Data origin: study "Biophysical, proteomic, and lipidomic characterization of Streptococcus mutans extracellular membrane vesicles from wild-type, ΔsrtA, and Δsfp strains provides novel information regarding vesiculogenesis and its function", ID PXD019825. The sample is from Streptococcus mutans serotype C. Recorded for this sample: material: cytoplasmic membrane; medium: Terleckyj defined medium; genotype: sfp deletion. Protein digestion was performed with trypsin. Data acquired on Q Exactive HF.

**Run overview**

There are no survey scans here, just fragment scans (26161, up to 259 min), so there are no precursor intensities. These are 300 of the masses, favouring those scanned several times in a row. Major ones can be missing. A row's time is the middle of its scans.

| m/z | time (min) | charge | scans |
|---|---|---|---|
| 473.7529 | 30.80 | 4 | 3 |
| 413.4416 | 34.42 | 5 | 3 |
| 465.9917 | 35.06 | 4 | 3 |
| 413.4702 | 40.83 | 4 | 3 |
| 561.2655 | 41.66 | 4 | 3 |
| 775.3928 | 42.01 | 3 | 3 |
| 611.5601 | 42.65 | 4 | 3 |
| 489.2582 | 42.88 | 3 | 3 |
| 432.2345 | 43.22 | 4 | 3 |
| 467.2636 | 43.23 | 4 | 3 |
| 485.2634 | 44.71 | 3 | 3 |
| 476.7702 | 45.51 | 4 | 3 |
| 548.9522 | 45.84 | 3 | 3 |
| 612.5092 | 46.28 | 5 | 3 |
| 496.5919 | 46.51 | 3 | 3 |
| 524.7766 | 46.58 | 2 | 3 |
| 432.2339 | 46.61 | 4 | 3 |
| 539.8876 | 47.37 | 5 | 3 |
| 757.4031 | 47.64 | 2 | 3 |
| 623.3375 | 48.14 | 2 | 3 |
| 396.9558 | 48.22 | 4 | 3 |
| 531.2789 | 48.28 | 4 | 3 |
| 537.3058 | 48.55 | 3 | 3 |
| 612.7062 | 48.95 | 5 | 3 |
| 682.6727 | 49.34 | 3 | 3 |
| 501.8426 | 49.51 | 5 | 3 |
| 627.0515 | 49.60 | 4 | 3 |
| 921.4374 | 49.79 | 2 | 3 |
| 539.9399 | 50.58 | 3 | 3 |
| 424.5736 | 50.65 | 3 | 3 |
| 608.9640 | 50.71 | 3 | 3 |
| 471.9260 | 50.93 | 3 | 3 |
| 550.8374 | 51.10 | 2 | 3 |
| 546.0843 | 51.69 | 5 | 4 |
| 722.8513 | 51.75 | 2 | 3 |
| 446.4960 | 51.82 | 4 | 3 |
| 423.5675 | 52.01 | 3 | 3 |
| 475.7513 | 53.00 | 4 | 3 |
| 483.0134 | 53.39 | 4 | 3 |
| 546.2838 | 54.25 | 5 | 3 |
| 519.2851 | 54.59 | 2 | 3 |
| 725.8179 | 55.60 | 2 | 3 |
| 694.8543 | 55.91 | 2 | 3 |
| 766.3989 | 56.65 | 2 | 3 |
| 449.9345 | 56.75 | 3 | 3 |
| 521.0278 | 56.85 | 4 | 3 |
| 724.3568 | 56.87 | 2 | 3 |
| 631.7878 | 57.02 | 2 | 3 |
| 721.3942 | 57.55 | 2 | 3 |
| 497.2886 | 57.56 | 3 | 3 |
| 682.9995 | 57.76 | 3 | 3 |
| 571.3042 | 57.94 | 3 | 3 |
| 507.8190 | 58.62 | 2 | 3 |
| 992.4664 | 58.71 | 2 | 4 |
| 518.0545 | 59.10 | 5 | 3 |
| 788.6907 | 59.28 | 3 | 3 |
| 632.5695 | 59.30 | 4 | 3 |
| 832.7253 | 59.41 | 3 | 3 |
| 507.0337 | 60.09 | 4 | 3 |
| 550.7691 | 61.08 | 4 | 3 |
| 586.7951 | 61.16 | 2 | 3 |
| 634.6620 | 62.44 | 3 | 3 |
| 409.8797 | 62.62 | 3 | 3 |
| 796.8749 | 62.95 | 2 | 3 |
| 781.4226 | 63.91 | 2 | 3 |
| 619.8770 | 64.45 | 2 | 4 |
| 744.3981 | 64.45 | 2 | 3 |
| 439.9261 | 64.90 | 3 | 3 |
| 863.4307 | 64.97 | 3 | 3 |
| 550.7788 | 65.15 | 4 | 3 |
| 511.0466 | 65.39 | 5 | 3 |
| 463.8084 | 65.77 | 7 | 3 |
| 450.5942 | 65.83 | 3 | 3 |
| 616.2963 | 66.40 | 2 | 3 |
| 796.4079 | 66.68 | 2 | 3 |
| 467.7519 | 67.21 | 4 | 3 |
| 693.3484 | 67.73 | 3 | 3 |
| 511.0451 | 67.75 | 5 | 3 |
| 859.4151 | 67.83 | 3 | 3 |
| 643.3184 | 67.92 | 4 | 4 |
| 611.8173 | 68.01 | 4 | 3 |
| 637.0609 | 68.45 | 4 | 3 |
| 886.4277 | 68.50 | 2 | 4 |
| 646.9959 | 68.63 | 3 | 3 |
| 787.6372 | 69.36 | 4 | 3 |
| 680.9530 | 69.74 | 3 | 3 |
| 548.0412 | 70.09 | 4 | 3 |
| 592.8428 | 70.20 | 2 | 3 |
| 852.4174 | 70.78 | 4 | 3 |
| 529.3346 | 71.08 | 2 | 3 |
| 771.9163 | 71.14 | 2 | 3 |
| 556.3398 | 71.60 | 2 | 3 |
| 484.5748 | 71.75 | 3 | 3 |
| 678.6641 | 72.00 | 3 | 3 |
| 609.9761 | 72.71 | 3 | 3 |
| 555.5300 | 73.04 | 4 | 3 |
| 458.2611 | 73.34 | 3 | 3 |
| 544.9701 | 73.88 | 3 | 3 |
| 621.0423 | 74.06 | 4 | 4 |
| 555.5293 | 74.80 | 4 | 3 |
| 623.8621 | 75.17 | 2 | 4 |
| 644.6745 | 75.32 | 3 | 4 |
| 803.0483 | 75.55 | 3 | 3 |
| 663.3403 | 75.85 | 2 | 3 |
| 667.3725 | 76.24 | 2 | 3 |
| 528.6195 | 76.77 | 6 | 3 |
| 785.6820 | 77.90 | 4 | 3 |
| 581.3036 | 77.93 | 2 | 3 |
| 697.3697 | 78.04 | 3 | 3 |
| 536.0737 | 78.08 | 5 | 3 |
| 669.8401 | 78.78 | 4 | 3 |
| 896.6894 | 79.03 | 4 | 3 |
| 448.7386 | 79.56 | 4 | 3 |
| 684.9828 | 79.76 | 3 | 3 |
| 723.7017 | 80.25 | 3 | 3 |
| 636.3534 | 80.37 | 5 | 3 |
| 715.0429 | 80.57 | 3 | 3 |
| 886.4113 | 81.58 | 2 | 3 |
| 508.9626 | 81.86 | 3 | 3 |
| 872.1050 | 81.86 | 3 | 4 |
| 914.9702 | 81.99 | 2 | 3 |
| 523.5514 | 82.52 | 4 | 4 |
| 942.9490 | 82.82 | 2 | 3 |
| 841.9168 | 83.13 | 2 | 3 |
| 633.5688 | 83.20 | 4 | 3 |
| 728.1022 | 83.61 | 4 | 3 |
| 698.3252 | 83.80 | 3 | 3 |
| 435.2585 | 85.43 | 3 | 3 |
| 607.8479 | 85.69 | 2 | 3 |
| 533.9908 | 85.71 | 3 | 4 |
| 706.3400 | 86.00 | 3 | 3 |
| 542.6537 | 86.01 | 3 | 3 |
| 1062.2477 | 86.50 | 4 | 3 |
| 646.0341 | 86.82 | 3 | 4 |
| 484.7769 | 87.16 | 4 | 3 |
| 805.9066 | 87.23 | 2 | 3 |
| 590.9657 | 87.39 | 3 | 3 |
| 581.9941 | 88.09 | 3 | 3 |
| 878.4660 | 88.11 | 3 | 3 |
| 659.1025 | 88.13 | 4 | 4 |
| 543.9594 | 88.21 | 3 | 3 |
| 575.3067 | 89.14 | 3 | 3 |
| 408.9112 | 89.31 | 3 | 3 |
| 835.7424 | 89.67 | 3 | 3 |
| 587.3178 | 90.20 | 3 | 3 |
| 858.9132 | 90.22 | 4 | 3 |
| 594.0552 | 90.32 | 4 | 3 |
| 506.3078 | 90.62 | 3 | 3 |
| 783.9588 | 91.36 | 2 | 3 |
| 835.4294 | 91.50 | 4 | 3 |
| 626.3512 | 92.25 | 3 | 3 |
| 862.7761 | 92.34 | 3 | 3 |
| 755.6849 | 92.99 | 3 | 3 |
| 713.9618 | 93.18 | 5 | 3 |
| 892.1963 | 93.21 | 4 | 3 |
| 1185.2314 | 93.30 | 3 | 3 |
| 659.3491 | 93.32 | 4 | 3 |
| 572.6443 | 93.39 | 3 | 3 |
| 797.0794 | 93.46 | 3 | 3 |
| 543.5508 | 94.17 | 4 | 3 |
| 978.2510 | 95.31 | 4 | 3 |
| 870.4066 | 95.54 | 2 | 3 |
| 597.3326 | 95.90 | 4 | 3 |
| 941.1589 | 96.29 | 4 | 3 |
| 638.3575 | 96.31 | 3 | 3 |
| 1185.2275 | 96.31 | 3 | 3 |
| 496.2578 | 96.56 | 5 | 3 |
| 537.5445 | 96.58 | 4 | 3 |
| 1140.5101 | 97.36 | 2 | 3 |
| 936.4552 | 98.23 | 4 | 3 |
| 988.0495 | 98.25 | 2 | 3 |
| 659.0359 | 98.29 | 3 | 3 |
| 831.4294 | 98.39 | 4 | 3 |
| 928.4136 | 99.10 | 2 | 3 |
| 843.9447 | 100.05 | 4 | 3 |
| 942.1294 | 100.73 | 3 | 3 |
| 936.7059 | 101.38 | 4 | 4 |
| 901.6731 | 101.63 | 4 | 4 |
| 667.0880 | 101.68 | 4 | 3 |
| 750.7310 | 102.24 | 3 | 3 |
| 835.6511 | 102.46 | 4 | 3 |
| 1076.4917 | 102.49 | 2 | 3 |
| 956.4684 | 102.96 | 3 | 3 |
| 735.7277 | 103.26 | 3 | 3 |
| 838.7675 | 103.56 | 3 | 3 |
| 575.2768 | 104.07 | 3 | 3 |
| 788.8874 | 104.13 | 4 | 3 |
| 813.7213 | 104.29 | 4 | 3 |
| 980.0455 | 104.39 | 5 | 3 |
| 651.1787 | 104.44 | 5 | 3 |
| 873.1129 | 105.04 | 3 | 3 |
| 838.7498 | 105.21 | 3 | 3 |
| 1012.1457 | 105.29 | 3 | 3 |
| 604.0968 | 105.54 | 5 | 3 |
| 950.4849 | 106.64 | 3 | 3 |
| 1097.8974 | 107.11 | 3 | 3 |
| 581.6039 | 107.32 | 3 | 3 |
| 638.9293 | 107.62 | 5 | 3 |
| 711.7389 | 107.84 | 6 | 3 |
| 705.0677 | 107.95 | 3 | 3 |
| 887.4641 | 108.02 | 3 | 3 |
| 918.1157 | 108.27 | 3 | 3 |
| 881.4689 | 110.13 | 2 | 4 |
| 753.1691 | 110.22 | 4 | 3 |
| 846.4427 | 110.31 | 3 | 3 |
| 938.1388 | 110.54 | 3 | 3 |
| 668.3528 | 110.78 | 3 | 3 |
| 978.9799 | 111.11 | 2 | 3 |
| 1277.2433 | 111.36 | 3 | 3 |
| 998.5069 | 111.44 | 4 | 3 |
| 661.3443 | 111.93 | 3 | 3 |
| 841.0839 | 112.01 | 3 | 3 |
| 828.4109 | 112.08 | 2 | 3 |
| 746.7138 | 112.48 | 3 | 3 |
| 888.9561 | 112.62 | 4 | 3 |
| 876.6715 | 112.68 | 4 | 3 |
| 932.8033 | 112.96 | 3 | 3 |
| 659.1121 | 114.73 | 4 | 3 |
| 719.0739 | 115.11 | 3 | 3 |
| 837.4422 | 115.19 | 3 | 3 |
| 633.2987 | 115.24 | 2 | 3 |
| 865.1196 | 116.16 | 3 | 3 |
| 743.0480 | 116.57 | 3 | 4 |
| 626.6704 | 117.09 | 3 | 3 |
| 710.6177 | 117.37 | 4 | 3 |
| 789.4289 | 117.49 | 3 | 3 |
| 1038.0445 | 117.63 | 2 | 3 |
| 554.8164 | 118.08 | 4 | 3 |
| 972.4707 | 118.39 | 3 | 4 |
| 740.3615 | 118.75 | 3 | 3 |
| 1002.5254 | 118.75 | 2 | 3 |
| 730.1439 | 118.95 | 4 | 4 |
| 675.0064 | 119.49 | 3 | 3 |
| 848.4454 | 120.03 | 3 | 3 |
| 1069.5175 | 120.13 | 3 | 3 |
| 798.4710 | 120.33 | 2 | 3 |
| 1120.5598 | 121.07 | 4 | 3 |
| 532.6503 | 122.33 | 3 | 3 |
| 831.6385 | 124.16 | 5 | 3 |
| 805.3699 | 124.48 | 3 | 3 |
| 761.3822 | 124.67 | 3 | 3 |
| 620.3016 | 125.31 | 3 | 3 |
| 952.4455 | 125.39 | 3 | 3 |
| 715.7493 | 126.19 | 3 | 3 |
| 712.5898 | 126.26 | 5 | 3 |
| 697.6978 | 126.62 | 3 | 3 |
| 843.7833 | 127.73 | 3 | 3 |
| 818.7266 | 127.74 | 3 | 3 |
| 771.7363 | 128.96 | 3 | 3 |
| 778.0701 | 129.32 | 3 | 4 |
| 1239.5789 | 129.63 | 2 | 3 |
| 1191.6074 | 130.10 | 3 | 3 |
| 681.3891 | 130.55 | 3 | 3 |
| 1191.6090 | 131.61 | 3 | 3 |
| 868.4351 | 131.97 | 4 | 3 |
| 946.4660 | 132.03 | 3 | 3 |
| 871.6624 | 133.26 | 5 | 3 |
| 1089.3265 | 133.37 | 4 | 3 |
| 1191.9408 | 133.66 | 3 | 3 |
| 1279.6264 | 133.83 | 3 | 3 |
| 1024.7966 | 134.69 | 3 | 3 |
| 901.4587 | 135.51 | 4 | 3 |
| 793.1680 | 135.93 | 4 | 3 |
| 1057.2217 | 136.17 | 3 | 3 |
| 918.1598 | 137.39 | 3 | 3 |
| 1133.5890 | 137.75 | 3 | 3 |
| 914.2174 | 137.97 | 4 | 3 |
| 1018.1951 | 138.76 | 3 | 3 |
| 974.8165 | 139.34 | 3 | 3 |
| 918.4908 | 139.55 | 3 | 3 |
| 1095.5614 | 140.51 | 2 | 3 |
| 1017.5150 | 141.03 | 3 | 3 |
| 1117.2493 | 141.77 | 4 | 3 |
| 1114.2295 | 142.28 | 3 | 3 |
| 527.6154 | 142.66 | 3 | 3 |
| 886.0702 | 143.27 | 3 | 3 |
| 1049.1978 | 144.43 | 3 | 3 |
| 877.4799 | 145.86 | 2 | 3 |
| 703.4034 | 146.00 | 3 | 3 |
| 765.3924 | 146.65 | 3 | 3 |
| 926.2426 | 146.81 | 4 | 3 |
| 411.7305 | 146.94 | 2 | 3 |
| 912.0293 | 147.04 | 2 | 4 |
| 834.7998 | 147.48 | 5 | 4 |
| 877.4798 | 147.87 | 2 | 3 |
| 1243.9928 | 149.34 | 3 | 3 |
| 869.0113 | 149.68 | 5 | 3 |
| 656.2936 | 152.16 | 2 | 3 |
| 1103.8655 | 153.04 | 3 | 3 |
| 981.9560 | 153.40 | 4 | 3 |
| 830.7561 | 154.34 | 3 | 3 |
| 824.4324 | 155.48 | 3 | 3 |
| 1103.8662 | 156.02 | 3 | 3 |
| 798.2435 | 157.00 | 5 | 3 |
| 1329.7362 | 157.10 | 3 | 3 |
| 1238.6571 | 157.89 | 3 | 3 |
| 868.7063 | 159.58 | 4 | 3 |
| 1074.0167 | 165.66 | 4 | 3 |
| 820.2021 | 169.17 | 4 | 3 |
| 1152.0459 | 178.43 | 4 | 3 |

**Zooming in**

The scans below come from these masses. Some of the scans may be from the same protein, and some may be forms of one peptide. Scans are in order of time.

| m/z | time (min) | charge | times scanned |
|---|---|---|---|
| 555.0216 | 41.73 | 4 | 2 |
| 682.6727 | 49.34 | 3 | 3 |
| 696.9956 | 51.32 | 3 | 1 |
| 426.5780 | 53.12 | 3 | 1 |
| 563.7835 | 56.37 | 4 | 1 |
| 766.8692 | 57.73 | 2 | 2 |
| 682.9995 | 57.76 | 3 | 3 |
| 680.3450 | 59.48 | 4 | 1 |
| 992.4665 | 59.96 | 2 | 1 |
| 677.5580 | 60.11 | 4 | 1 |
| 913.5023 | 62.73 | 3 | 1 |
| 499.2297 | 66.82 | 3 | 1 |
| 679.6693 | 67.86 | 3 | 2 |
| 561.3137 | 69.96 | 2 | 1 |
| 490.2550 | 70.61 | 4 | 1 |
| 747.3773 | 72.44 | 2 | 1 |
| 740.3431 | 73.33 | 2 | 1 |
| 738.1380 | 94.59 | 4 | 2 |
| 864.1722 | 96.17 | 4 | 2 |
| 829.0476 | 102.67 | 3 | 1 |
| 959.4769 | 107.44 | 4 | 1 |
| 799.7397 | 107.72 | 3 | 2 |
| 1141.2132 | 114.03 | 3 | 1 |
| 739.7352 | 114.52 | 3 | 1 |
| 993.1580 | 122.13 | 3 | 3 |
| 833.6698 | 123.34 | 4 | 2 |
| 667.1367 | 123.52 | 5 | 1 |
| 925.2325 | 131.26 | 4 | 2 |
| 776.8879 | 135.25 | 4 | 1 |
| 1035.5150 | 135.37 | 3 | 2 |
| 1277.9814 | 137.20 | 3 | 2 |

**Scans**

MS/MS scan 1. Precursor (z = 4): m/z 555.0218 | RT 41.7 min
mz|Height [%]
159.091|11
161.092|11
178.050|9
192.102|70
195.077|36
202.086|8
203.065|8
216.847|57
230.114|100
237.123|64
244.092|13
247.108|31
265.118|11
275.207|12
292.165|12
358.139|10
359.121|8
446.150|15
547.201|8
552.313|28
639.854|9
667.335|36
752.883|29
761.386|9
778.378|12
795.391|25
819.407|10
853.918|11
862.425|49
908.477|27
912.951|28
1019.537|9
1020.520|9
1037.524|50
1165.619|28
Interpretation: TQYTSDQDLKELQDNYKK (prob. 0.99)
Explained peaks: int. SD at 203.065; b2 at 230.114; int. YT-28 at 237.123; int. DQ at 244.092; int. YT-18 at 247.108; int. YT at 265.118; y2 at 275.207; int. YK at 292.165; int. DQD at 359.121; int. SDQD at 446.150; y4 at 552.313; y10(2+) at 639.854; y5 at 667.335; y12-17(2+) at 752.883; y6-17 at 778.378; y6 at 795.391; y14-17(2+) at 853.918; y14(2+) at 862.425; y7 at 908.477; y15(2+) at 912.951; y8 at 1037.524; y9 at 1165.619

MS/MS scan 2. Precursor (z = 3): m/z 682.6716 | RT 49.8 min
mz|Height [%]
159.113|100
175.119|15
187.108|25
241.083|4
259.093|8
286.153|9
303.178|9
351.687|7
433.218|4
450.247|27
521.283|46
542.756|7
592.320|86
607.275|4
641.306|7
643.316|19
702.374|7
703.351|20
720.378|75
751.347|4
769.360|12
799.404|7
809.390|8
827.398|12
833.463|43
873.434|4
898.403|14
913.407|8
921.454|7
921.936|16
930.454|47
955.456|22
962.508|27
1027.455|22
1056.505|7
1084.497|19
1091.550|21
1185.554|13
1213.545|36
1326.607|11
Interpretation: SVNGREPSQEELQAAFQR (prob. 0.99)
Explained peaks: a2 at 159.113; y1 at 175.119; b2 at 187.108; int. EE-18 at 241.083; int. EE at 259.093; y2-17 at 286.153; y2 at 303.178; y3-17 at 433.218; y3 at 450.247; y4 at 521.283; b10(2+) at 542.756; y5 at 592.320; b11(2+) at 607.275; b6 at 643.316; y6-17 at 703.351; y6 at 720.378; a8 at 799.404; b8-18 at 809.390; b8 at 827.398; y7 at 833.463; y15(2+) at 873.434; y16-18(2+) at 921.454; y16-17(2+) at 921.936; y16(2+) at 930.454; b9 at 955.456; y8 at 962.508; a10 at 1056.505; b10 at 1084.497; y9 at 1091.550; a11 at 1185.554; b11 at 1213.545

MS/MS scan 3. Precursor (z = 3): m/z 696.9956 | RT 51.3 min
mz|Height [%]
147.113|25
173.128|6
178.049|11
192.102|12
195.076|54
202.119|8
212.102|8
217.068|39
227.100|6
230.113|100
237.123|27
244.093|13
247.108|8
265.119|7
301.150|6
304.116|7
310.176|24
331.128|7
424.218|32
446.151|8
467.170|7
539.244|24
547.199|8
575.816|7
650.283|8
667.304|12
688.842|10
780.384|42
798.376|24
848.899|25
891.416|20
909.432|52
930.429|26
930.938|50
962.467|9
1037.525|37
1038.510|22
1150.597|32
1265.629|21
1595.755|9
Against scan 1, this peptide measures about 128.09 Da lighter. The peaks in common include scan 1's b2. Shifted by that mass: that scan's y2 to 147.113 (y1 here), y4 to 424.218 (y3 here), y5 to 539.244 (y4 here), y6 to 667.304 (y5 here), y7 to 780.384 (y6 here).
Interpretation: TQYTSDQDLKELQDNYK (prob. 0.99)
Explained peaks: y1 at 147.113; a2 at 202.119; b2-18 at 212.102; b2 at 230.113; int. YT-28 at 237.123; int. DQ at 244.093; int. YT-18 at 247.108; int. YT at 265.119; int. TSD at 304.116; y2 at 310.176; y3 at 424.218; int. SDQD at 446.151; y4 at 539.244; y9(2+) at 575.816; y5-17 at 650.283; y5 at 667.304; y11-17(2+) at 688.842; y6 at 780.384; y13(2+) at 798.376; y14(2+) at 848.899; y7-18 at 891.416; y7 at 909.432; y15(2+) at 930.429; y15(2+) isotope at 930.938; y8 at 1037.525; y9 at 1150.597; y10 at 1265.629; y13 at 1595.755

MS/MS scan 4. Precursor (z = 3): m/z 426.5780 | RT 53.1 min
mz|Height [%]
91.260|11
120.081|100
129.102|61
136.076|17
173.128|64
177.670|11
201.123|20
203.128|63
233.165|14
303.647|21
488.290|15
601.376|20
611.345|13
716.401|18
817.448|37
Interpretation: ISLFTDIGQKR (prob. 0.99)
Explained peaks: imm(F) at 120.081; a2 at 173.128; b2 at 201.123; y4 at 488.290; y5 at 601.376; y6 at 716.401; y7 at 817.448

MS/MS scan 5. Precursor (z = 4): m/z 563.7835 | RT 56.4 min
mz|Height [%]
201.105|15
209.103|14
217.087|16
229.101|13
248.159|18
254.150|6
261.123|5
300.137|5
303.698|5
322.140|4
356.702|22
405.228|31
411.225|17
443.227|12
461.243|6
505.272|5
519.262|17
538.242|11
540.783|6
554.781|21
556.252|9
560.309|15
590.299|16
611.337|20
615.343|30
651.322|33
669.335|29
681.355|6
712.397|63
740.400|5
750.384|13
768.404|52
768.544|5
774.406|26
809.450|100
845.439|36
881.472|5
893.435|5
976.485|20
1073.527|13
Interpretation: SKSGHPGVVMGAAPMAYSLYTK (prob. 0.99)
Explained peaks: y2 at 248.159; int. PGV at 254.150; int. APM at 300.137; int. AYS at 322.140; y3 at 411.225; b11(2+) at 519.262; b12(2+) at 554.781; b13(2+) at 590.299; y5 at 611.337; b7 at 651.322; b8 at 750.384; y6 at 774.406; y7 at 845.439; y8 at 976.485; y9 at 1073.527
Likely also present: AHPYSIVIPPPNVTGK, charge 3, m/z 563.98; its peaks: b2 at 209.103; b5 at 556.252; y6 at 615.343; b6 at 669.335; y7 at 712.397; b7 at 768.404; y8 at 809.450

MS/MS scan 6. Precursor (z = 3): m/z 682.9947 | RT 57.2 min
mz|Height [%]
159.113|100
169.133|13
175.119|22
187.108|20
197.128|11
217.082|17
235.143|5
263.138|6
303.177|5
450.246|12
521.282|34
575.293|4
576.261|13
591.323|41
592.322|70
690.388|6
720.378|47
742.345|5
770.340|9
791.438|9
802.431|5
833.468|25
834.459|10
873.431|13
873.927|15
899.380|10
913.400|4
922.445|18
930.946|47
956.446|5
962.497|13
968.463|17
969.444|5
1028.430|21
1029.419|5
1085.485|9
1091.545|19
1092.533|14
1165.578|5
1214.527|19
Compared with scan 2, this peptide measures about 0.97 Da heavier. Shared peaks include that scan's y3, y4, y5, y6, y7, y8, y9 and y15(2+). Moved by the same mass, divided by the ion's charge: that scan's b9 to 956.446, b10 to 1085.485, b11 to 1214.527, y16(2+) to 930.946.
Interpretation: SVN[Deamidated]GREPSQEELQAAFQR (prob. 0.95)
Explained peaks: a2 at 159.113; y1 at 175.119; b2 at 187.108; y2 at 303.177; y3 at 450.246; y4 at 521.282; y5-17 at 575.293; y5 at 592.322; y6 at 720.378; y7 at 833.468; y15(2+) at 873.431; y15(2+) isotope at 873.927; y16(2+) at 930.946; b9 at 956.446; y8 at 962.497; b10 at 1085.485; y9 at 1091.545; b11 at 1214.527

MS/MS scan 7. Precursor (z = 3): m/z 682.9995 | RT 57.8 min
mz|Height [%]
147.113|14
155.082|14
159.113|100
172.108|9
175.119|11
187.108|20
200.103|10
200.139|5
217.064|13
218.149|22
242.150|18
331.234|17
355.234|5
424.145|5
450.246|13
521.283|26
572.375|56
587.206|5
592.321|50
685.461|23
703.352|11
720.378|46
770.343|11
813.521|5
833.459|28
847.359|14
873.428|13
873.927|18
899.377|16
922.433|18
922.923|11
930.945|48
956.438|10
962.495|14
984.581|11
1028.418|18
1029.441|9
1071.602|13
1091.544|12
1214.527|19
Same precursor as scan 6. The peaks in common include scan 6's y4, y5, y6, y7, y8, y9, y15(2+) and y16(2+).
Interpretation: SVN[Deamidated]GREPSQEELQAAFQR (prob. 0.85)
Explained peaks: a2 at 159.113; int. QA-28 at 172.108; y1 at 175.119; b2 at 187.108; int. QA at 200.103; int. LQ at 242.150; y3 at 450.246; y4 at 521.283; y5 at 592.321; y6-17 at 703.352; y6 at 720.378; y7 at 833.459; y15(2+) at 873.428; y15(2+) isotope at 873.927; y16-17(2+) at 922.433; y16(2+) at 930.945; b9 at 956.438; y8 at 962.495; y9 at 1091.544; b11 at 1214.527

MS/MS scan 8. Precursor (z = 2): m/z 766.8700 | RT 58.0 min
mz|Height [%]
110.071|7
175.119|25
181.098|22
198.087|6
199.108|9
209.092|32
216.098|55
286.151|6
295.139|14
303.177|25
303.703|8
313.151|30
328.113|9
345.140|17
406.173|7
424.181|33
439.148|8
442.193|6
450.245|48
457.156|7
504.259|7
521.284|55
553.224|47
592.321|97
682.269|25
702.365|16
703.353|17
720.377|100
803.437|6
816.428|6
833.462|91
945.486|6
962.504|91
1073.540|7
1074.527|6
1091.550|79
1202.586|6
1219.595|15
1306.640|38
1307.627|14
Compared with scan 2, this peptide measures about 513.27 Da lighter. The peaks in common include scan 2's y2, y3, y4, y5, y6, y7, y8 and y9. Moved by the same mass: that scan's b9 to 442.193 (b4 here).
Interpretation: EPSQEELQAAFQR (prob. 0.99)
Explained peaks: y1 at 175.119; int. SQ-18 at 198.087; a2 at 199.108; b2-18 at 209.092; int. SQ at 216.098; y2-17 at 286.151; int. PSQ-18 at 295.139; y2 at 303.177; int. PSQ at 313.151; int. SQE at 345.140; b4-18 at 424.181; b4 at 442.193; y3 at 450.245; y4-17 at 504.259; y4 at 521.284; b5-18 at 553.224; y5 at 592.321; b6-18 at 682.269; y6-17 at 703.353; y6 at 720.377; y7-17 at 816.428; y7 at 833.462; y8-17 at 945.486; y8 at 962.504; y9-18 at 1073.540; y9-17 at 1074.527; y9 at 1091.550; y10-17 at 1202.586; y10 at 1219.595; y11 at 1306.640

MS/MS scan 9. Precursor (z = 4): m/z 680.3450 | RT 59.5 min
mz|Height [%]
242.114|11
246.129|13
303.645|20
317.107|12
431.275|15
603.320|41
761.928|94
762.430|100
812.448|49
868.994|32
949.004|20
Interpretation: SATSNDFVC[Carbamidomethyl]LTPGIRPAGSAIGDQKR (prob. 0.60)
Explained peaks: b3-18 at 242.114; int. SND at 317.107; y3 at 431.275; y5 at 603.320; y15(2+) at 761.928; y15(2+) isotope at 762.430; y16(2+) at 812.448; y17(2+) at 868.994; y18(2+) at 949.004

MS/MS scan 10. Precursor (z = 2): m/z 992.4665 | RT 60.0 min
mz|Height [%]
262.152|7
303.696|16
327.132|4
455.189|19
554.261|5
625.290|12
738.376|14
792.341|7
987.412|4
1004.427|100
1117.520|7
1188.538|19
Interpretation: ENKQNNFEDETFLDIK (prob. 0.60)
Explained peaks: b8-17 at 987.412; b8 at 1004.427

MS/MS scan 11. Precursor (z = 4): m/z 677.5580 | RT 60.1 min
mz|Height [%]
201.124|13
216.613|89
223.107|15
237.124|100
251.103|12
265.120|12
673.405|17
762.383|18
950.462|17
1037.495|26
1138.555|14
Interpretation: TYSYYVAKN[Deamidated]SEDFTSTSSYSHIR (prob. 0.50); alternatively TYSYYVAKNSEDFTSTSSYSHIR isolated at M+1 (prob. 0.05)
Explained peaks, assuming the first: int. YS-28 at 223.107; a2 at 237.124; int. YS at 251.103; b2 at 265.120; y6 at 762.383; y8 at 950.462; y9 at 1037.495; y10 at 1138.555

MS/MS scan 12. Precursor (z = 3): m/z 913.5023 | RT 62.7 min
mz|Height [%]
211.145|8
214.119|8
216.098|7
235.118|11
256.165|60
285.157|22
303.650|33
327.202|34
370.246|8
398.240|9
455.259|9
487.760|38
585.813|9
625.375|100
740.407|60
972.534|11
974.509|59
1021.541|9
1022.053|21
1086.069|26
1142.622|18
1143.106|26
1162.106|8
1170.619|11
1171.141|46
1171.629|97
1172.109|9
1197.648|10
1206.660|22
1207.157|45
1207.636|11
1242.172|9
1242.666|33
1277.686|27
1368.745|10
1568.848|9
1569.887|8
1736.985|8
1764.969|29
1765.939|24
Interpretation: ALAAAGLEVTSIRDVTPVPHN[Deamidated]GARPPK (prob. 0.90)
Explained peaks: int. AAA at 214.119; int. PH at 235.118; b3 at 256.165; b4 at 327.202; a5 at 370.246; b5 at 398.240; b6 at 455.259; y9(2+) at 487.760; y11(2+) at 585.813; y6 at 625.375; y7 at 740.407; y9 at 974.509; y19(2+) at 1021.541; b22(2+) at 1086.069; y21(2+) at 1142.622; y22-18(2+) at 1162.106; y11 at 1170.619; y22(2+) at 1171.141; y23-18(2+) at 1197.648; y23(2+) at 1206.660; y23(2+) isotope at 1207.157; y24(2+) at 1242.172; y25(2+) at 1277.686; b14 at 1368.745; b16 at 1568.848; y16-18 at 1736.985; b18 at 1764.969

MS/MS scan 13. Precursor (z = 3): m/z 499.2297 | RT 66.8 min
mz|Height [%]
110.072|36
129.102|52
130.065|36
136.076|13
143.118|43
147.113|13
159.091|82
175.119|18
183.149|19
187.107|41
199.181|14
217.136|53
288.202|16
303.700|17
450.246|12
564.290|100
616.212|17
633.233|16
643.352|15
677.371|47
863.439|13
Interpretation: M[Oxidation]NQNEWLNQFR (prob. 0.99)
Explained peaks: imm(W) at 159.091; y1 at 175.119; y3 at 450.246; y4 at 564.290; b5 at 633.233; y5 at 677.371

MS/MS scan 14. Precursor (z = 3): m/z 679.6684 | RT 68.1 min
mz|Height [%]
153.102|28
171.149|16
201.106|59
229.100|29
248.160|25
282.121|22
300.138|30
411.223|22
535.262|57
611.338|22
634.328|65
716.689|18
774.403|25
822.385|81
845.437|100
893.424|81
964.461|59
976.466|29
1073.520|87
Against scan 5, the neutral mass is about 215.12 Da lighter. Shared peaks include scan 5's y2, y3, y5, y6, y7, y8 and y9. Shifted by that mass: scan 5's b8 to 535.262 (b6 here).
Interpretation: SGHPGVVMGAAPMAYSLYTK (prob. 0.99)
Explained peaks: int. PM-28 at 201.106; int. PM at 229.100; y2 at 248.160; b3 at 282.121; int. APM at 300.138; y3 at 411.223; b6 at 535.262; y5 at 611.338; b7 at 634.328; y6 at 774.403; b9 at 822.385; y7 at 845.437; b10 at 893.424; b11 at 964.461; y8 at 976.466; y9 at 1073.520

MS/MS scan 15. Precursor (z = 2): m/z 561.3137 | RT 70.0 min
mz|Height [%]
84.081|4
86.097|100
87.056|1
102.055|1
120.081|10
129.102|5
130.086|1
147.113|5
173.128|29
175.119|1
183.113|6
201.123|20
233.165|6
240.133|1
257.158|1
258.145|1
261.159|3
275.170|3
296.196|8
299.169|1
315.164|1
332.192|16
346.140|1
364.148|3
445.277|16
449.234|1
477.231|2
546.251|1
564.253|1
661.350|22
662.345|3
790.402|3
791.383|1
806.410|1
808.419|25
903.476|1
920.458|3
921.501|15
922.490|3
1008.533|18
Against scan 4, this peptide measures about 156.10 Da lighter. The peaks in common include that scan's b2. Shifted by that mass: that scan's y4 to 332.192 (y3 here), y5 to 445.277 (y4 here), y7 to 661.350 (y6 here).
Interpretation: ISLFTDIGQK (prob. 0.99)
Explained peaks: imm(K-17) at 84.081; imm(L/I) at 86.097; imm(F) at 120.081; y1-18 at 129.102; y1-17 at 130.086; y1 at 147.113; a2 at 173.128; b2-18 at 183.113; b2 at 201.123; int. LF-28 at 233.165; y2-18 at 257.158; y2-17 at 258.145; int. LF at 261.159; y2 at 275.170; b3-18 at 296.196; int. IGQ at 299.169; y3-17 at 315.164; y3 at 332.192; int. FTD-18 at 346.140; int. FTD at 364.148; y4 at 445.277; int. LFTD at 477.231; y6 at 661.350; y7-18 at 790.402; y7 at 808.419; y8 at 921.501; y9 at 1008.533

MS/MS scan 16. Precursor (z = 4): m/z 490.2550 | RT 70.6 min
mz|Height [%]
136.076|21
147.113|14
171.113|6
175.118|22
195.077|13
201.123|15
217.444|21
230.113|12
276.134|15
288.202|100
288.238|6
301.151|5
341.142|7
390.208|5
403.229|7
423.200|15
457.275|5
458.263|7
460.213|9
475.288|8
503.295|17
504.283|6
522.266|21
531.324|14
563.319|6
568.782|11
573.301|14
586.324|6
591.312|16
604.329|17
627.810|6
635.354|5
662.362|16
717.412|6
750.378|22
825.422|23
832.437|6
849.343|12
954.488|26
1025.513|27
Interpretation: KFDLSITQAEYMKDIR (prob. 0.99)
Explained peaks: imm(Y) at 136.076; y1 at 175.118; int. LS at 201.123; int. TQ at 230.113; y2 at 288.202; int. TQA at 301.151; y3 at 403.229; b4 at 504.283; y4 at 531.324; a5 at 563.319; y9-17(2+) at 568.782; b5-18 at 573.301; b5 at 591.312; y10(2+) at 627.810; y5 at 662.362; y6 at 825.422; y8 at 1025.513

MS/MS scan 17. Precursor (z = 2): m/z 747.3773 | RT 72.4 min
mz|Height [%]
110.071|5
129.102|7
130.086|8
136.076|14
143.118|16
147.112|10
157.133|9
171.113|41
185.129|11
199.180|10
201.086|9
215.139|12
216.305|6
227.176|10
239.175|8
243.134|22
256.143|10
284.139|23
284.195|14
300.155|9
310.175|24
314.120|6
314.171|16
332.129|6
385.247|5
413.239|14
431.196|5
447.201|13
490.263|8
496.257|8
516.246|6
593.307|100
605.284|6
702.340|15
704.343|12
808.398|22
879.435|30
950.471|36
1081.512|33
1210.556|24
Interpretation: VAIEMAASQPWYK (prob. 0.99)
Explained peaks: y1-18 at 129.102; y1-17 at 130.086; imm(Y) at 136.076; a2 at 143.118; y1 at 147.112; int. AI-28 at 157.133; b2 at 171.113; int. AI at 185.129; int. IE-28 at 215.139; int. IE at 243.134; int. PW-28 at 256.143; int. PW at 284.139; b3 at 284.195; y2 at 310.175; int. AIE at 314.171; int. EMA at 332.129; a4 at 385.247; b4 at 413.239; int. PWY at 447.201; y3 at 496.257; y4 at 593.307; y5-17 at 704.343; y6 at 808.398; y7 at 879.435; y8 at 950.471; y9 at 1081.512; y10 at 1210.556

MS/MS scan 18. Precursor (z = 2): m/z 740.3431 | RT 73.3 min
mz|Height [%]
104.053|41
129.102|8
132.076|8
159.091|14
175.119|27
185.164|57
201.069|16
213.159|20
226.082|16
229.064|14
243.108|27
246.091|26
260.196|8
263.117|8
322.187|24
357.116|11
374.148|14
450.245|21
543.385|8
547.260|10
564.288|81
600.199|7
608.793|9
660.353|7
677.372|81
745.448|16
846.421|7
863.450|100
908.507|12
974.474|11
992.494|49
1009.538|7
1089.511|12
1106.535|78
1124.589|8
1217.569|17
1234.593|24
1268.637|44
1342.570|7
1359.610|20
Relative to scan 13, the neutral mass is about 16.00 Da lighter. Recurring here: that scan's y1, y3, y4 and y5.
Interpretation: MNQNEWLNQFR (prob. 0.99)
Explained peaks: imm(M) at 104.053; imm(W) at 159.091; y1 at 175.119; b2-17 at 229.064; int. NQ at 243.108; b2 at 246.091; y2 at 322.187; b3 at 374.148; y3 at 450.245; y4-17 at 547.260; y4 at 564.288; y9-18(2+) at 608.793; y5 at 677.372; y6-17 at 846.421; y6 at 863.450; y7-18 at 974.474; y7 at 992.494; y8-17 at 1089.511; y8 at 1106.535; y9-17 at 1217.569; y9 at 1234.593
Likely also present: LVGSDTYSDLAVIK, charge 2, m/z 740.90; its peaks: b2 at 213.159; y2 at 260.196; y5 at 543.385; y7 at 745.448; y8 at 908.507; y12 at 1268.637

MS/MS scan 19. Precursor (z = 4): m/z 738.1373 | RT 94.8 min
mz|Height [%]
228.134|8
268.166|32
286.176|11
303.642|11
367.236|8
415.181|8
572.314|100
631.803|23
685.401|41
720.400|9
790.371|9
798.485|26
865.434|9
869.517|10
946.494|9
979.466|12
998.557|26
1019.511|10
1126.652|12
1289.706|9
Interpretation: VVSVPSTELFDEQSAAYKEAILPNSVR (prob. 0.90)
Explained peaks: b3-18 at 268.166; b3 at 286.176; b4-18 at 367.236; int. PSTE at 415.181; y5 at 572.314; y6 at 685.401; y7 at 798.485; y8 at 869.517; y9 at 998.557; y18(2+) at 1019.511; y10 at 1126.652; y11 at 1289.706

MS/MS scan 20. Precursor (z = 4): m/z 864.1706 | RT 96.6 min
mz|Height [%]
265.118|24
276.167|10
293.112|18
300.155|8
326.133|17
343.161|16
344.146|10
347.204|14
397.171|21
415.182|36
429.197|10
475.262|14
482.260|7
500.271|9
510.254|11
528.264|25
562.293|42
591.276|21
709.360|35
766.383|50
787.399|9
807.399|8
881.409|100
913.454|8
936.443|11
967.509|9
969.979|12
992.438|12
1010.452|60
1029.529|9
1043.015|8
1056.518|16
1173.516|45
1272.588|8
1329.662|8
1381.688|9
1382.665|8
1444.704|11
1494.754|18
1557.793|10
Interpretation: EVDAIIDGKDPVEIKEADFPVYEN[Deamidated]GFSQATR (prob. 0.99)
Explained peaks: int. YE-28 at 265.118; y2 at 276.167; int. YE at 293.112; int. DAI at 300.155; b3-18 at 326.133; b3 at 344.146; y3 at 347.204; b4-18 at 397.171; b4 at 415.182; y4 at 475.262; a5 at 500.271; b5-18 at 510.254; b5 at 528.264; y5 at 562.293; y6 at 709.360; y7 at 766.383; y8 at 881.409; y9-18 at 992.438; y9 at 1010.452; b19(2+) at 1043.015; b10 at 1056.518; y10 at 1173.516; y11 at 1272.588; b13 at 1381.688; b14 at 1494.754

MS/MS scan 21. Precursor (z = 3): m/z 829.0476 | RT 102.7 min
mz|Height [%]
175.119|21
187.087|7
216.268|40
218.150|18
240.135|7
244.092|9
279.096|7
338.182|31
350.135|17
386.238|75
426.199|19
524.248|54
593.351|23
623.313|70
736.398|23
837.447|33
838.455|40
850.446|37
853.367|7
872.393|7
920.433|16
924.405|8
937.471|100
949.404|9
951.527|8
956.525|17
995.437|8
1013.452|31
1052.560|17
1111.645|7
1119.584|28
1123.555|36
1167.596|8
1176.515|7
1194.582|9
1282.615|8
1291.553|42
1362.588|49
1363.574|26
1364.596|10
Interpretation: ENVADRGEAAYDAWSNLVGEYR (prob. 0.99)
Explained peaks: y1 at 175.119; b2 at 244.092; int. YD at 279.096; y2 at 338.182; int. AYD at 350.135; y4 at 524.248; y5 at 623.313; y6 at 736.398; y7 at 850.446; b8-18 at 853.367; y15(2+) at 872.393; y8-17 at 920.433; b9-18 at 924.405; y8 at 937.471; b10-18 at 995.437; b10 at 1013.452; y9 at 1123.555; b11 at 1176.515; y10 at 1194.582; b12 at 1291.553; b13 at 1362.588

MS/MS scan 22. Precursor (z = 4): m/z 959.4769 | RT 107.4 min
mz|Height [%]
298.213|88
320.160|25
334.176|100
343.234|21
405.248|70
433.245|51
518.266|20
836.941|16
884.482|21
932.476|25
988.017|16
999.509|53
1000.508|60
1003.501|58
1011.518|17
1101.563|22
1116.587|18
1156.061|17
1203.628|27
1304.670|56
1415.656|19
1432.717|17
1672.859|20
Interpretation: LIAVTQLTSTSEEQM[Oxidation]HDFQNIQTSLAESVVHYAK (prob. 0.60)
Explained peaks: b3 at 298.213; y4 at 518.266; y8 at 932.476; y9 at 1003.501; y10 at 1116.587; y11 at 1203.628; y12 at 1304.670; y13 at 1432.717

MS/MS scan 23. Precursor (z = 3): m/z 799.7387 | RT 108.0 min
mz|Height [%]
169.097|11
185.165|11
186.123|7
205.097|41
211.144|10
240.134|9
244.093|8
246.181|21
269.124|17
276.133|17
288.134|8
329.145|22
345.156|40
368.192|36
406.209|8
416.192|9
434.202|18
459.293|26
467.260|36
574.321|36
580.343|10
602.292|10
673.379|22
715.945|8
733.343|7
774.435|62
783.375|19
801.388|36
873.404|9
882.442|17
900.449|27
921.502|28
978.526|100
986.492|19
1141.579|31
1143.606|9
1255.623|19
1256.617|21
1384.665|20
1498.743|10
Interpretation: FGASAPAAQVIENYGFTVDNVVK (prob. 0.99)
Explained peaks: int. AP at 169.097; b2 at 205.097; int. APA at 240.134; int. EN at 244.093; y2 at 246.181; b3 at 276.133; int. VDN at 329.145; b4-18 at 345.156; int. PAAQ at 368.192; a5 at 406.209; b5-18 at 416.192; b5 at 434.202; y4 at 459.293; int. PAAQV at 467.260; y5 at 574.321; int. PAAQVI at 580.343; b7 at 602.292; y6 at 673.379; y7 at 774.435; b9-18 at 783.375; b9 at 801.388; b10-18 at 882.442; b10 at 900.449; y8 at 921.502; y9 at 978.526; y10 at 1141.579; y11 at 1255.623; b13 at 1256.617; y12 at 1384.665

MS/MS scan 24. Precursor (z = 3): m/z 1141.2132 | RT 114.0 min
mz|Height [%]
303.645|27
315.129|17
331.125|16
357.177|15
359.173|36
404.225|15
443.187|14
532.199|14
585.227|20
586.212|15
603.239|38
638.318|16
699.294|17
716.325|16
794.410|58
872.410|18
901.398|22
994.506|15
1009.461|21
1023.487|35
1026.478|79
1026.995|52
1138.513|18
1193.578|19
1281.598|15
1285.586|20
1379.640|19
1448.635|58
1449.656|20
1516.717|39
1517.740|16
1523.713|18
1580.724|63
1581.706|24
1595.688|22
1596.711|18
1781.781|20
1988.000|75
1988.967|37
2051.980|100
Interpretation: NSSQDAINAAADVLPNFLGGSADLAHSNM[Oxidation]TYIK (prob. 0.90)
Explained peaks: int. QDA at 315.129; b5 at 532.199; b6-18 at 585.227; b6-17 at 586.212; b6 at 603.239; b7-17 at 699.294; b7 at 716.325; y7 at 872.410; b9 at 901.398; y8 at 1009.461; y19(2+) at 1026.478; y10 at 1193.578; y12 at 1379.640; b29(2+) at 1449.656; y15-64 at 1516.717; y14 at 1523.713; y15 at 1580.724; b31(2+) at 1581.706; y19 at 2051.980

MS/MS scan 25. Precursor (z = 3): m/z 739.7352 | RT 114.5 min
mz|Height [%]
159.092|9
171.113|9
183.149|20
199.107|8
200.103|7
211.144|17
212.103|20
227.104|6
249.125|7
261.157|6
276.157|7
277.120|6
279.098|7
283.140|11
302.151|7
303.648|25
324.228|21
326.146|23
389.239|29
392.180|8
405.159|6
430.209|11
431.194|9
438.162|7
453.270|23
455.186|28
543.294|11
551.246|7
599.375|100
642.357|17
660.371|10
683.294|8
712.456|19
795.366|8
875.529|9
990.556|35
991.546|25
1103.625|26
Interpretation: QATFIVPNNEIDYIPILEK (prob. 0.99)
Explained peaks: int. IP-28 at 183.149; b2 at 200.103; int. IP at 211.144; int. PN at 212.103; int. TF at 249.125; int. FI at 261.157; y2 at 276.157; int. DY at 279.098; b3-18 at 283.140; int. IPI at 324.228; int. PNN at 326.146; y3 at 389.239; int. IDY at 392.180; b4-18 at 430.209; b4-17 at 431.194; int. PILE at 453.270; int. PNNE at 455.186; b5-18 at 543.294; y5 at 599.375; b6-18 at 642.357; b6 at 660.371; int. PNNEID at 683.294; y6 at 712.456; y7 at 875.529; y8 at 990.556; y9 at 1103.625

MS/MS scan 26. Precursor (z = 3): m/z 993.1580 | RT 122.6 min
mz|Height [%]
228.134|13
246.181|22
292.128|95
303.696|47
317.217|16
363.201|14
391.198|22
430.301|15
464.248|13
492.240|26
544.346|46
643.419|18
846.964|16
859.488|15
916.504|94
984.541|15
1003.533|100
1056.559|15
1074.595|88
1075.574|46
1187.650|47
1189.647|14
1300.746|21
Interpretation: GAYVTYETDSDFNTILLASGSEVNLAVK (prob. 0.99)
Explained peaks: int. NL at 228.134; y2 at 246.181; b3 at 292.128; y3 at 317.217; a4 at 363.201; b4 at 391.198; y4 at 430.301; a5 at 464.248; b5 at 492.240; y5 at 544.346; y6 at 643.419; y8 at 859.488; y9 at 916.504; y10 at 1003.533; y11-18 at 1056.559; y11 at 1074.595; y12 at 1187.650; y13 at 1300.746

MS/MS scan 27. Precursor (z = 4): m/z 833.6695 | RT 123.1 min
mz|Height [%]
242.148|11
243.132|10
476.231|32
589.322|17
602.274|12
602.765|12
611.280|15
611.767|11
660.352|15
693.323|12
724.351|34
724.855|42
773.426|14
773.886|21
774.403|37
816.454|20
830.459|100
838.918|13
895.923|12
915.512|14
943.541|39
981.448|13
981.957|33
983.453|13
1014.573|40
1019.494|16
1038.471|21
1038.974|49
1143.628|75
Interpretation: ARYDAYGWHTILVEDGNNIEAIGLAIEEAK (prob. 0.99)
Explained peaks: int. AIG at 242.148; int. IE at 243.132; y4 at 476.231; y5 at 589.322; b10-18(2+) at 602.274; b10-17(2+) at 602.765; b10(2+) at 611.280; y6 at 660.352; b12(2+) at 724.351; b12(2+) isotope at 724.855; y7 at 773.426; b13(2+) at 773.886; y8 at 830.459; b15(2+) at 895.923; y9 at 943.541; b17(2+) at 981.448; b8 at 983.453; y10 at 1014.573; b18(2+) at 1038.471; b18(2+) isotope at 1038.974; y11 at 1143.628

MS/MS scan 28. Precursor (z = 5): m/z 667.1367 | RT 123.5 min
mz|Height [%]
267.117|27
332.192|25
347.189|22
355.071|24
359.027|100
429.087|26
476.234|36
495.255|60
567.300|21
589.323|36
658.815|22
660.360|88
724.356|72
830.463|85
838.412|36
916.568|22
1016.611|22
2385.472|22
Same neutral mass as scan 27, at another charge and at about the same time. Shared peaks include that scan's b12(2+), y4, y5, y6 and y8.
Interpretation: ARYDAYGWHTILVEDGNNIEAIGLAIEEAK (prob. 0.60)
Explained peaks: y3 at 347.189; y4 at 476.234; y5 at 589.323; b11-18(2+) at 658.815; y6 at 660.360; b12(2+) at 724.356; y8 at 830.463; b14(2+) at 838.412

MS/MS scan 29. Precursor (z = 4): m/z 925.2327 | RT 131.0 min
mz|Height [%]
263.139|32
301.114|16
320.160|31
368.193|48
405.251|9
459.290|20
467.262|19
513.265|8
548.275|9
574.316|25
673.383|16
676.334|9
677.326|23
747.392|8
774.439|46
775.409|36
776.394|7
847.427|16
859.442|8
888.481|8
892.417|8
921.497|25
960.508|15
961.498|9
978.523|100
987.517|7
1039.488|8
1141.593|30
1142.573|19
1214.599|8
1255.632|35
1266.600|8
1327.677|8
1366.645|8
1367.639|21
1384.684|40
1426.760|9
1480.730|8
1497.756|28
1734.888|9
Relative to scan 23, this peptide measures about 1300.71 Da heavier. The peaks in common include scan 23's y5, y6, y7, y8, y9, y10, y11 and y12. Moved by the same mass: that scan's b5 to 1734.888 (b18 here).
Interpretation: YVGLDGAVIGIDKFGASAPAAQVIENYGFTVDNVVK (prob. 0.99)
Explained peaks: b2 at 263.139; b3 at 320.160; int. PAAQ at 368.193; y4 at 459.290; int. PAAQV at 467.262; b5 at 548.275; y5 at 574.316; y6 at 673.383; b7 at 676.334; y7 at 774.439; b8 at 775.409; b18-17(2+) at 859.442; b9 at 888.481; y8 at 921.497; y9-18 at 960.508; y9-17 at 961.498; y9 at 978.523; b21(2+) at 987.517; y10 at 1141.593; y11 at 1255.632; y12-18 at 1366.645; y12-17 at 1367.639; y12 at 1384.684; y13-17 at 1480.730; y13 at 1497.756; b18 at 1734.888

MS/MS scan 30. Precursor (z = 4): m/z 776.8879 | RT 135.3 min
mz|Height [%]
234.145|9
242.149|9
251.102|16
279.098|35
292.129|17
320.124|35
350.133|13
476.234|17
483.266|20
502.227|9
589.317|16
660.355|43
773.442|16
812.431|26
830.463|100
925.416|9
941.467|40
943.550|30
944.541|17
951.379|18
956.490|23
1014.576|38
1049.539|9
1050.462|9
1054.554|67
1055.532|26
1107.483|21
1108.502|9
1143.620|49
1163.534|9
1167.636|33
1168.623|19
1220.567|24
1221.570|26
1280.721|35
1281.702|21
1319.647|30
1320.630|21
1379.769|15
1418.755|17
Against scan 27, the neutral mass is about 227.13 Da lighter. Recurring here: scan 27's y4, y5, y6, y7, y8, y9, y10 and y11.
Interpretation: YDAYGWHTILVEDGNNIEAIGLAIEEAK (prob. 0.90)
Explained peaks: int. AIG at 242.149; a2 at 251.102; b2 at 279.098; int. AYG at 292.129; b3 at 350.133; y4 at 476.234; y5 at 589.317; y6 at 660.355; y7 at 773.442; y8 at 830.463; y9 at 943.550; y10 at 1014.576; b9 at 1107.483; y11 at 1143.620; b10 at 1220.567; b10 isotope at 1221.570; b11 at 1319.647

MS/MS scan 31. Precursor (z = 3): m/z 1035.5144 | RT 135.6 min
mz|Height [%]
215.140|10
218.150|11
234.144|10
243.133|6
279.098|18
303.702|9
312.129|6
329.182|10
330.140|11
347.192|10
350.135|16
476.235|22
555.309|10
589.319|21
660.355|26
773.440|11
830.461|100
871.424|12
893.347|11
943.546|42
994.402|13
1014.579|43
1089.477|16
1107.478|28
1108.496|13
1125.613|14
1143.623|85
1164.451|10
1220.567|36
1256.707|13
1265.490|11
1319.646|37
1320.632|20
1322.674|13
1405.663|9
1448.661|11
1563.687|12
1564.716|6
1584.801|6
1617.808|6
Same neutral mass as scan 30, at another charge and at about the same time. The peaks in common include scan 30's y4, y5, y6, y7, y8, y9, y10 and y11.
Interpretation: YDAYGWHTILVEDGNNIEAIGLAIEEAK (prob. 0.99)
Explained peaks: int. TI at 215.140; y2 at 218.150; int. IE at 243.133; b2 at 279.098; y3-18 at 329.182; y3 at 347.192; b3 at 350.135; y4 at 476.235; y5 at 589.319; y6 at 660.355; y7 at 773.440; y8 at 830.461; b7 at 893.347; y9 at 943.546; b8 at 994.402; y10 at 1014.579; b9-18 at 1089.477; b9 at 1107.478; y11-18 at 1125.613; y11 at 1143.623; b10 at 1220.567; y12 at 1256.707; b11 at 1319.646

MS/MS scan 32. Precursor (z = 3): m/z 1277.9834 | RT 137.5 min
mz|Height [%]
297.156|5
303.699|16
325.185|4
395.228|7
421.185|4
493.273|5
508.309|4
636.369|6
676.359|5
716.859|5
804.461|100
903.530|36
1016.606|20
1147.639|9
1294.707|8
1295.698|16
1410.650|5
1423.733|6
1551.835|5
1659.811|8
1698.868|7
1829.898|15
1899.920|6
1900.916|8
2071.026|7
Interpretation: not identified

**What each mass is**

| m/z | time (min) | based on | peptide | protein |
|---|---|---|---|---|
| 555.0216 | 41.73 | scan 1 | TQYTSDQDLKELQDNYKK | Uncharacterized protein (Q8DSW4) |
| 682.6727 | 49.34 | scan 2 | SVNGREPSQEELQAAFQR | Uncharacterized protein (Q8DSW4) |
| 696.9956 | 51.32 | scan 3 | TQYTSDQDLKELQDNYK | Uncharacterized protein (Q8DSW4) |
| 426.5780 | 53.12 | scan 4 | ISLFTDIGQKR | protein-serine/threonine phosphatase (A0AAX1K4X2) |
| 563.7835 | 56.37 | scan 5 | SKSGHPGVVMGAAPMAYSLYTK | tkt |
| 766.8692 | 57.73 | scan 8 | EPSQEELQAAFQR | Uncharacterized protein (Q8DSW4) |
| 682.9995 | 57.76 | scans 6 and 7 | SVN[Deamidated]GREPSQEELQAAFQR | Uncharacterized protein (Q8DSW4) |
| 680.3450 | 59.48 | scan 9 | SATSNDFVC[Carbamidomethyl]LTPGIRPAGSAIGDQKR (uncertain) | pyrF, if the peptide is right |
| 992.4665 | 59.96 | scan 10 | ENKQNNFEDETFLDIK (uncertain) | Uncharacterized protein (Q8DSW4), if the peptide is right |
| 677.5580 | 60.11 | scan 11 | TYSYYVAKN[Deamidated]SEDFTSTSSYSHIR (uncertain) | Uncharacterized protein (Q8DSW4), if the peptide is right |
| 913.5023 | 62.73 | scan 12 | ALAAAGLEVTSIRDVTPVPHN[Deamidated]GARPPK | rpsK |
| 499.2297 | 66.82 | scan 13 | M[Oxidation]NQNEWLNQFR | Uncharacterized protein (Q8DSW4) |
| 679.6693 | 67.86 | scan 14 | SGHPGVVMGAAPMAYSLYTK | tkt |
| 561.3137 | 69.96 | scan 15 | ISLFTDIGQK | protein-serine/threonine phosphatase (A0AAX1K4X2) |
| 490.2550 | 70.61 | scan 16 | KFDLSITQAEYMKDIR | Uncharacterized protein (Q8DSW4) |
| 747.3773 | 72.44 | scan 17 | VAIEMAASQPWYK | tkt |
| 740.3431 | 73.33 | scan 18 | MNQNEWLNQFR | Uncharacterized protein (Q8DSW4) |
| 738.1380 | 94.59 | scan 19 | VVSVPSTELFDEQSAAYKEAILPNSVR | tkt |
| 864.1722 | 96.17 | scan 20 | EVDAIIDGKDPVEIKEADFPVYEN[Deamidated]GFSQATR | tkt |
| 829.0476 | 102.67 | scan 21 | ENVADRGEAAYDAWSNLVGEYR | tkt |
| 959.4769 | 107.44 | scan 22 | LIAVTQLTSTSEEQM[Oxidation]HDFQNIQTSLAESVVHYAK (uncertain) | pyrF, if the peptide is right |
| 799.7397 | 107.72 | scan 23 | FGASAPAAQVIENYGFTVDNVVK | tkt |
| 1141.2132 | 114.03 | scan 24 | NSSQDAINAAADVLPNFLGGSADLAHSNM[Oxidation]TYIK | tkt |
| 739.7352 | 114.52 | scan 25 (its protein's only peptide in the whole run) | QATFIVPNNEIDYIPILEK | DUF4956 domain-containing protein (A0AAX1K2W4) (rests on one peptide) |
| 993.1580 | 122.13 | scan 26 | GAYVTYETDSDFNTILLASGSEVNLAVK | tkt |
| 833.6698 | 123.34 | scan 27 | ARYDAYGWHTILVEDGNNIEAIGLAIEEAK | tkt |
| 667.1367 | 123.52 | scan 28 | ARYDAYGWHTILVEDGNNIEAIGLAIEEAK (uncertain) | tkt, if the peptide is right |
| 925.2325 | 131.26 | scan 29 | YVGLDGAVIGIDKFGASAPAAQVIENYGFTVDNVVK | tkt |
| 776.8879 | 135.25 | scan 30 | YDAYGWHTILVEDGNNIEAIGLAIEEAK | tkt |
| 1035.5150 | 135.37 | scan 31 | YDAYGWHTILVEDGNNIEAIGLAIEEAK | tkt |
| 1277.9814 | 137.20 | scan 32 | not assigned | - |

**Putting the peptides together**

- Scans 1, 2, 3, 6, 7, 8, 13, 16 and 18: 6 peptides of Uncharacterized protein (SMU_1644c, Q8DSW4). These scans cover residues 1-29, 156-171 and 180-197 of its 267 residues. Scans 10 and 11 may belong here too.
- Scans 4 and 15: 2 peptides of protein-serine/threonine phosphatase (IGS65_005505, A0AAX1K4X2). These scans cover residues 3-13 of its 247 residues.
- Scans 5, 14, 17, 19, 20, 21, 23, 24, 26, 27, 29, 30 and 31: 12 peptides of Transketolase (tkt, Q8DW01). These scans cover residues 20-41, 202-231, 294-315, 324-387, 534-561, 575-601 and 604-652 of its 658 residues. Scan 28 may belong here too.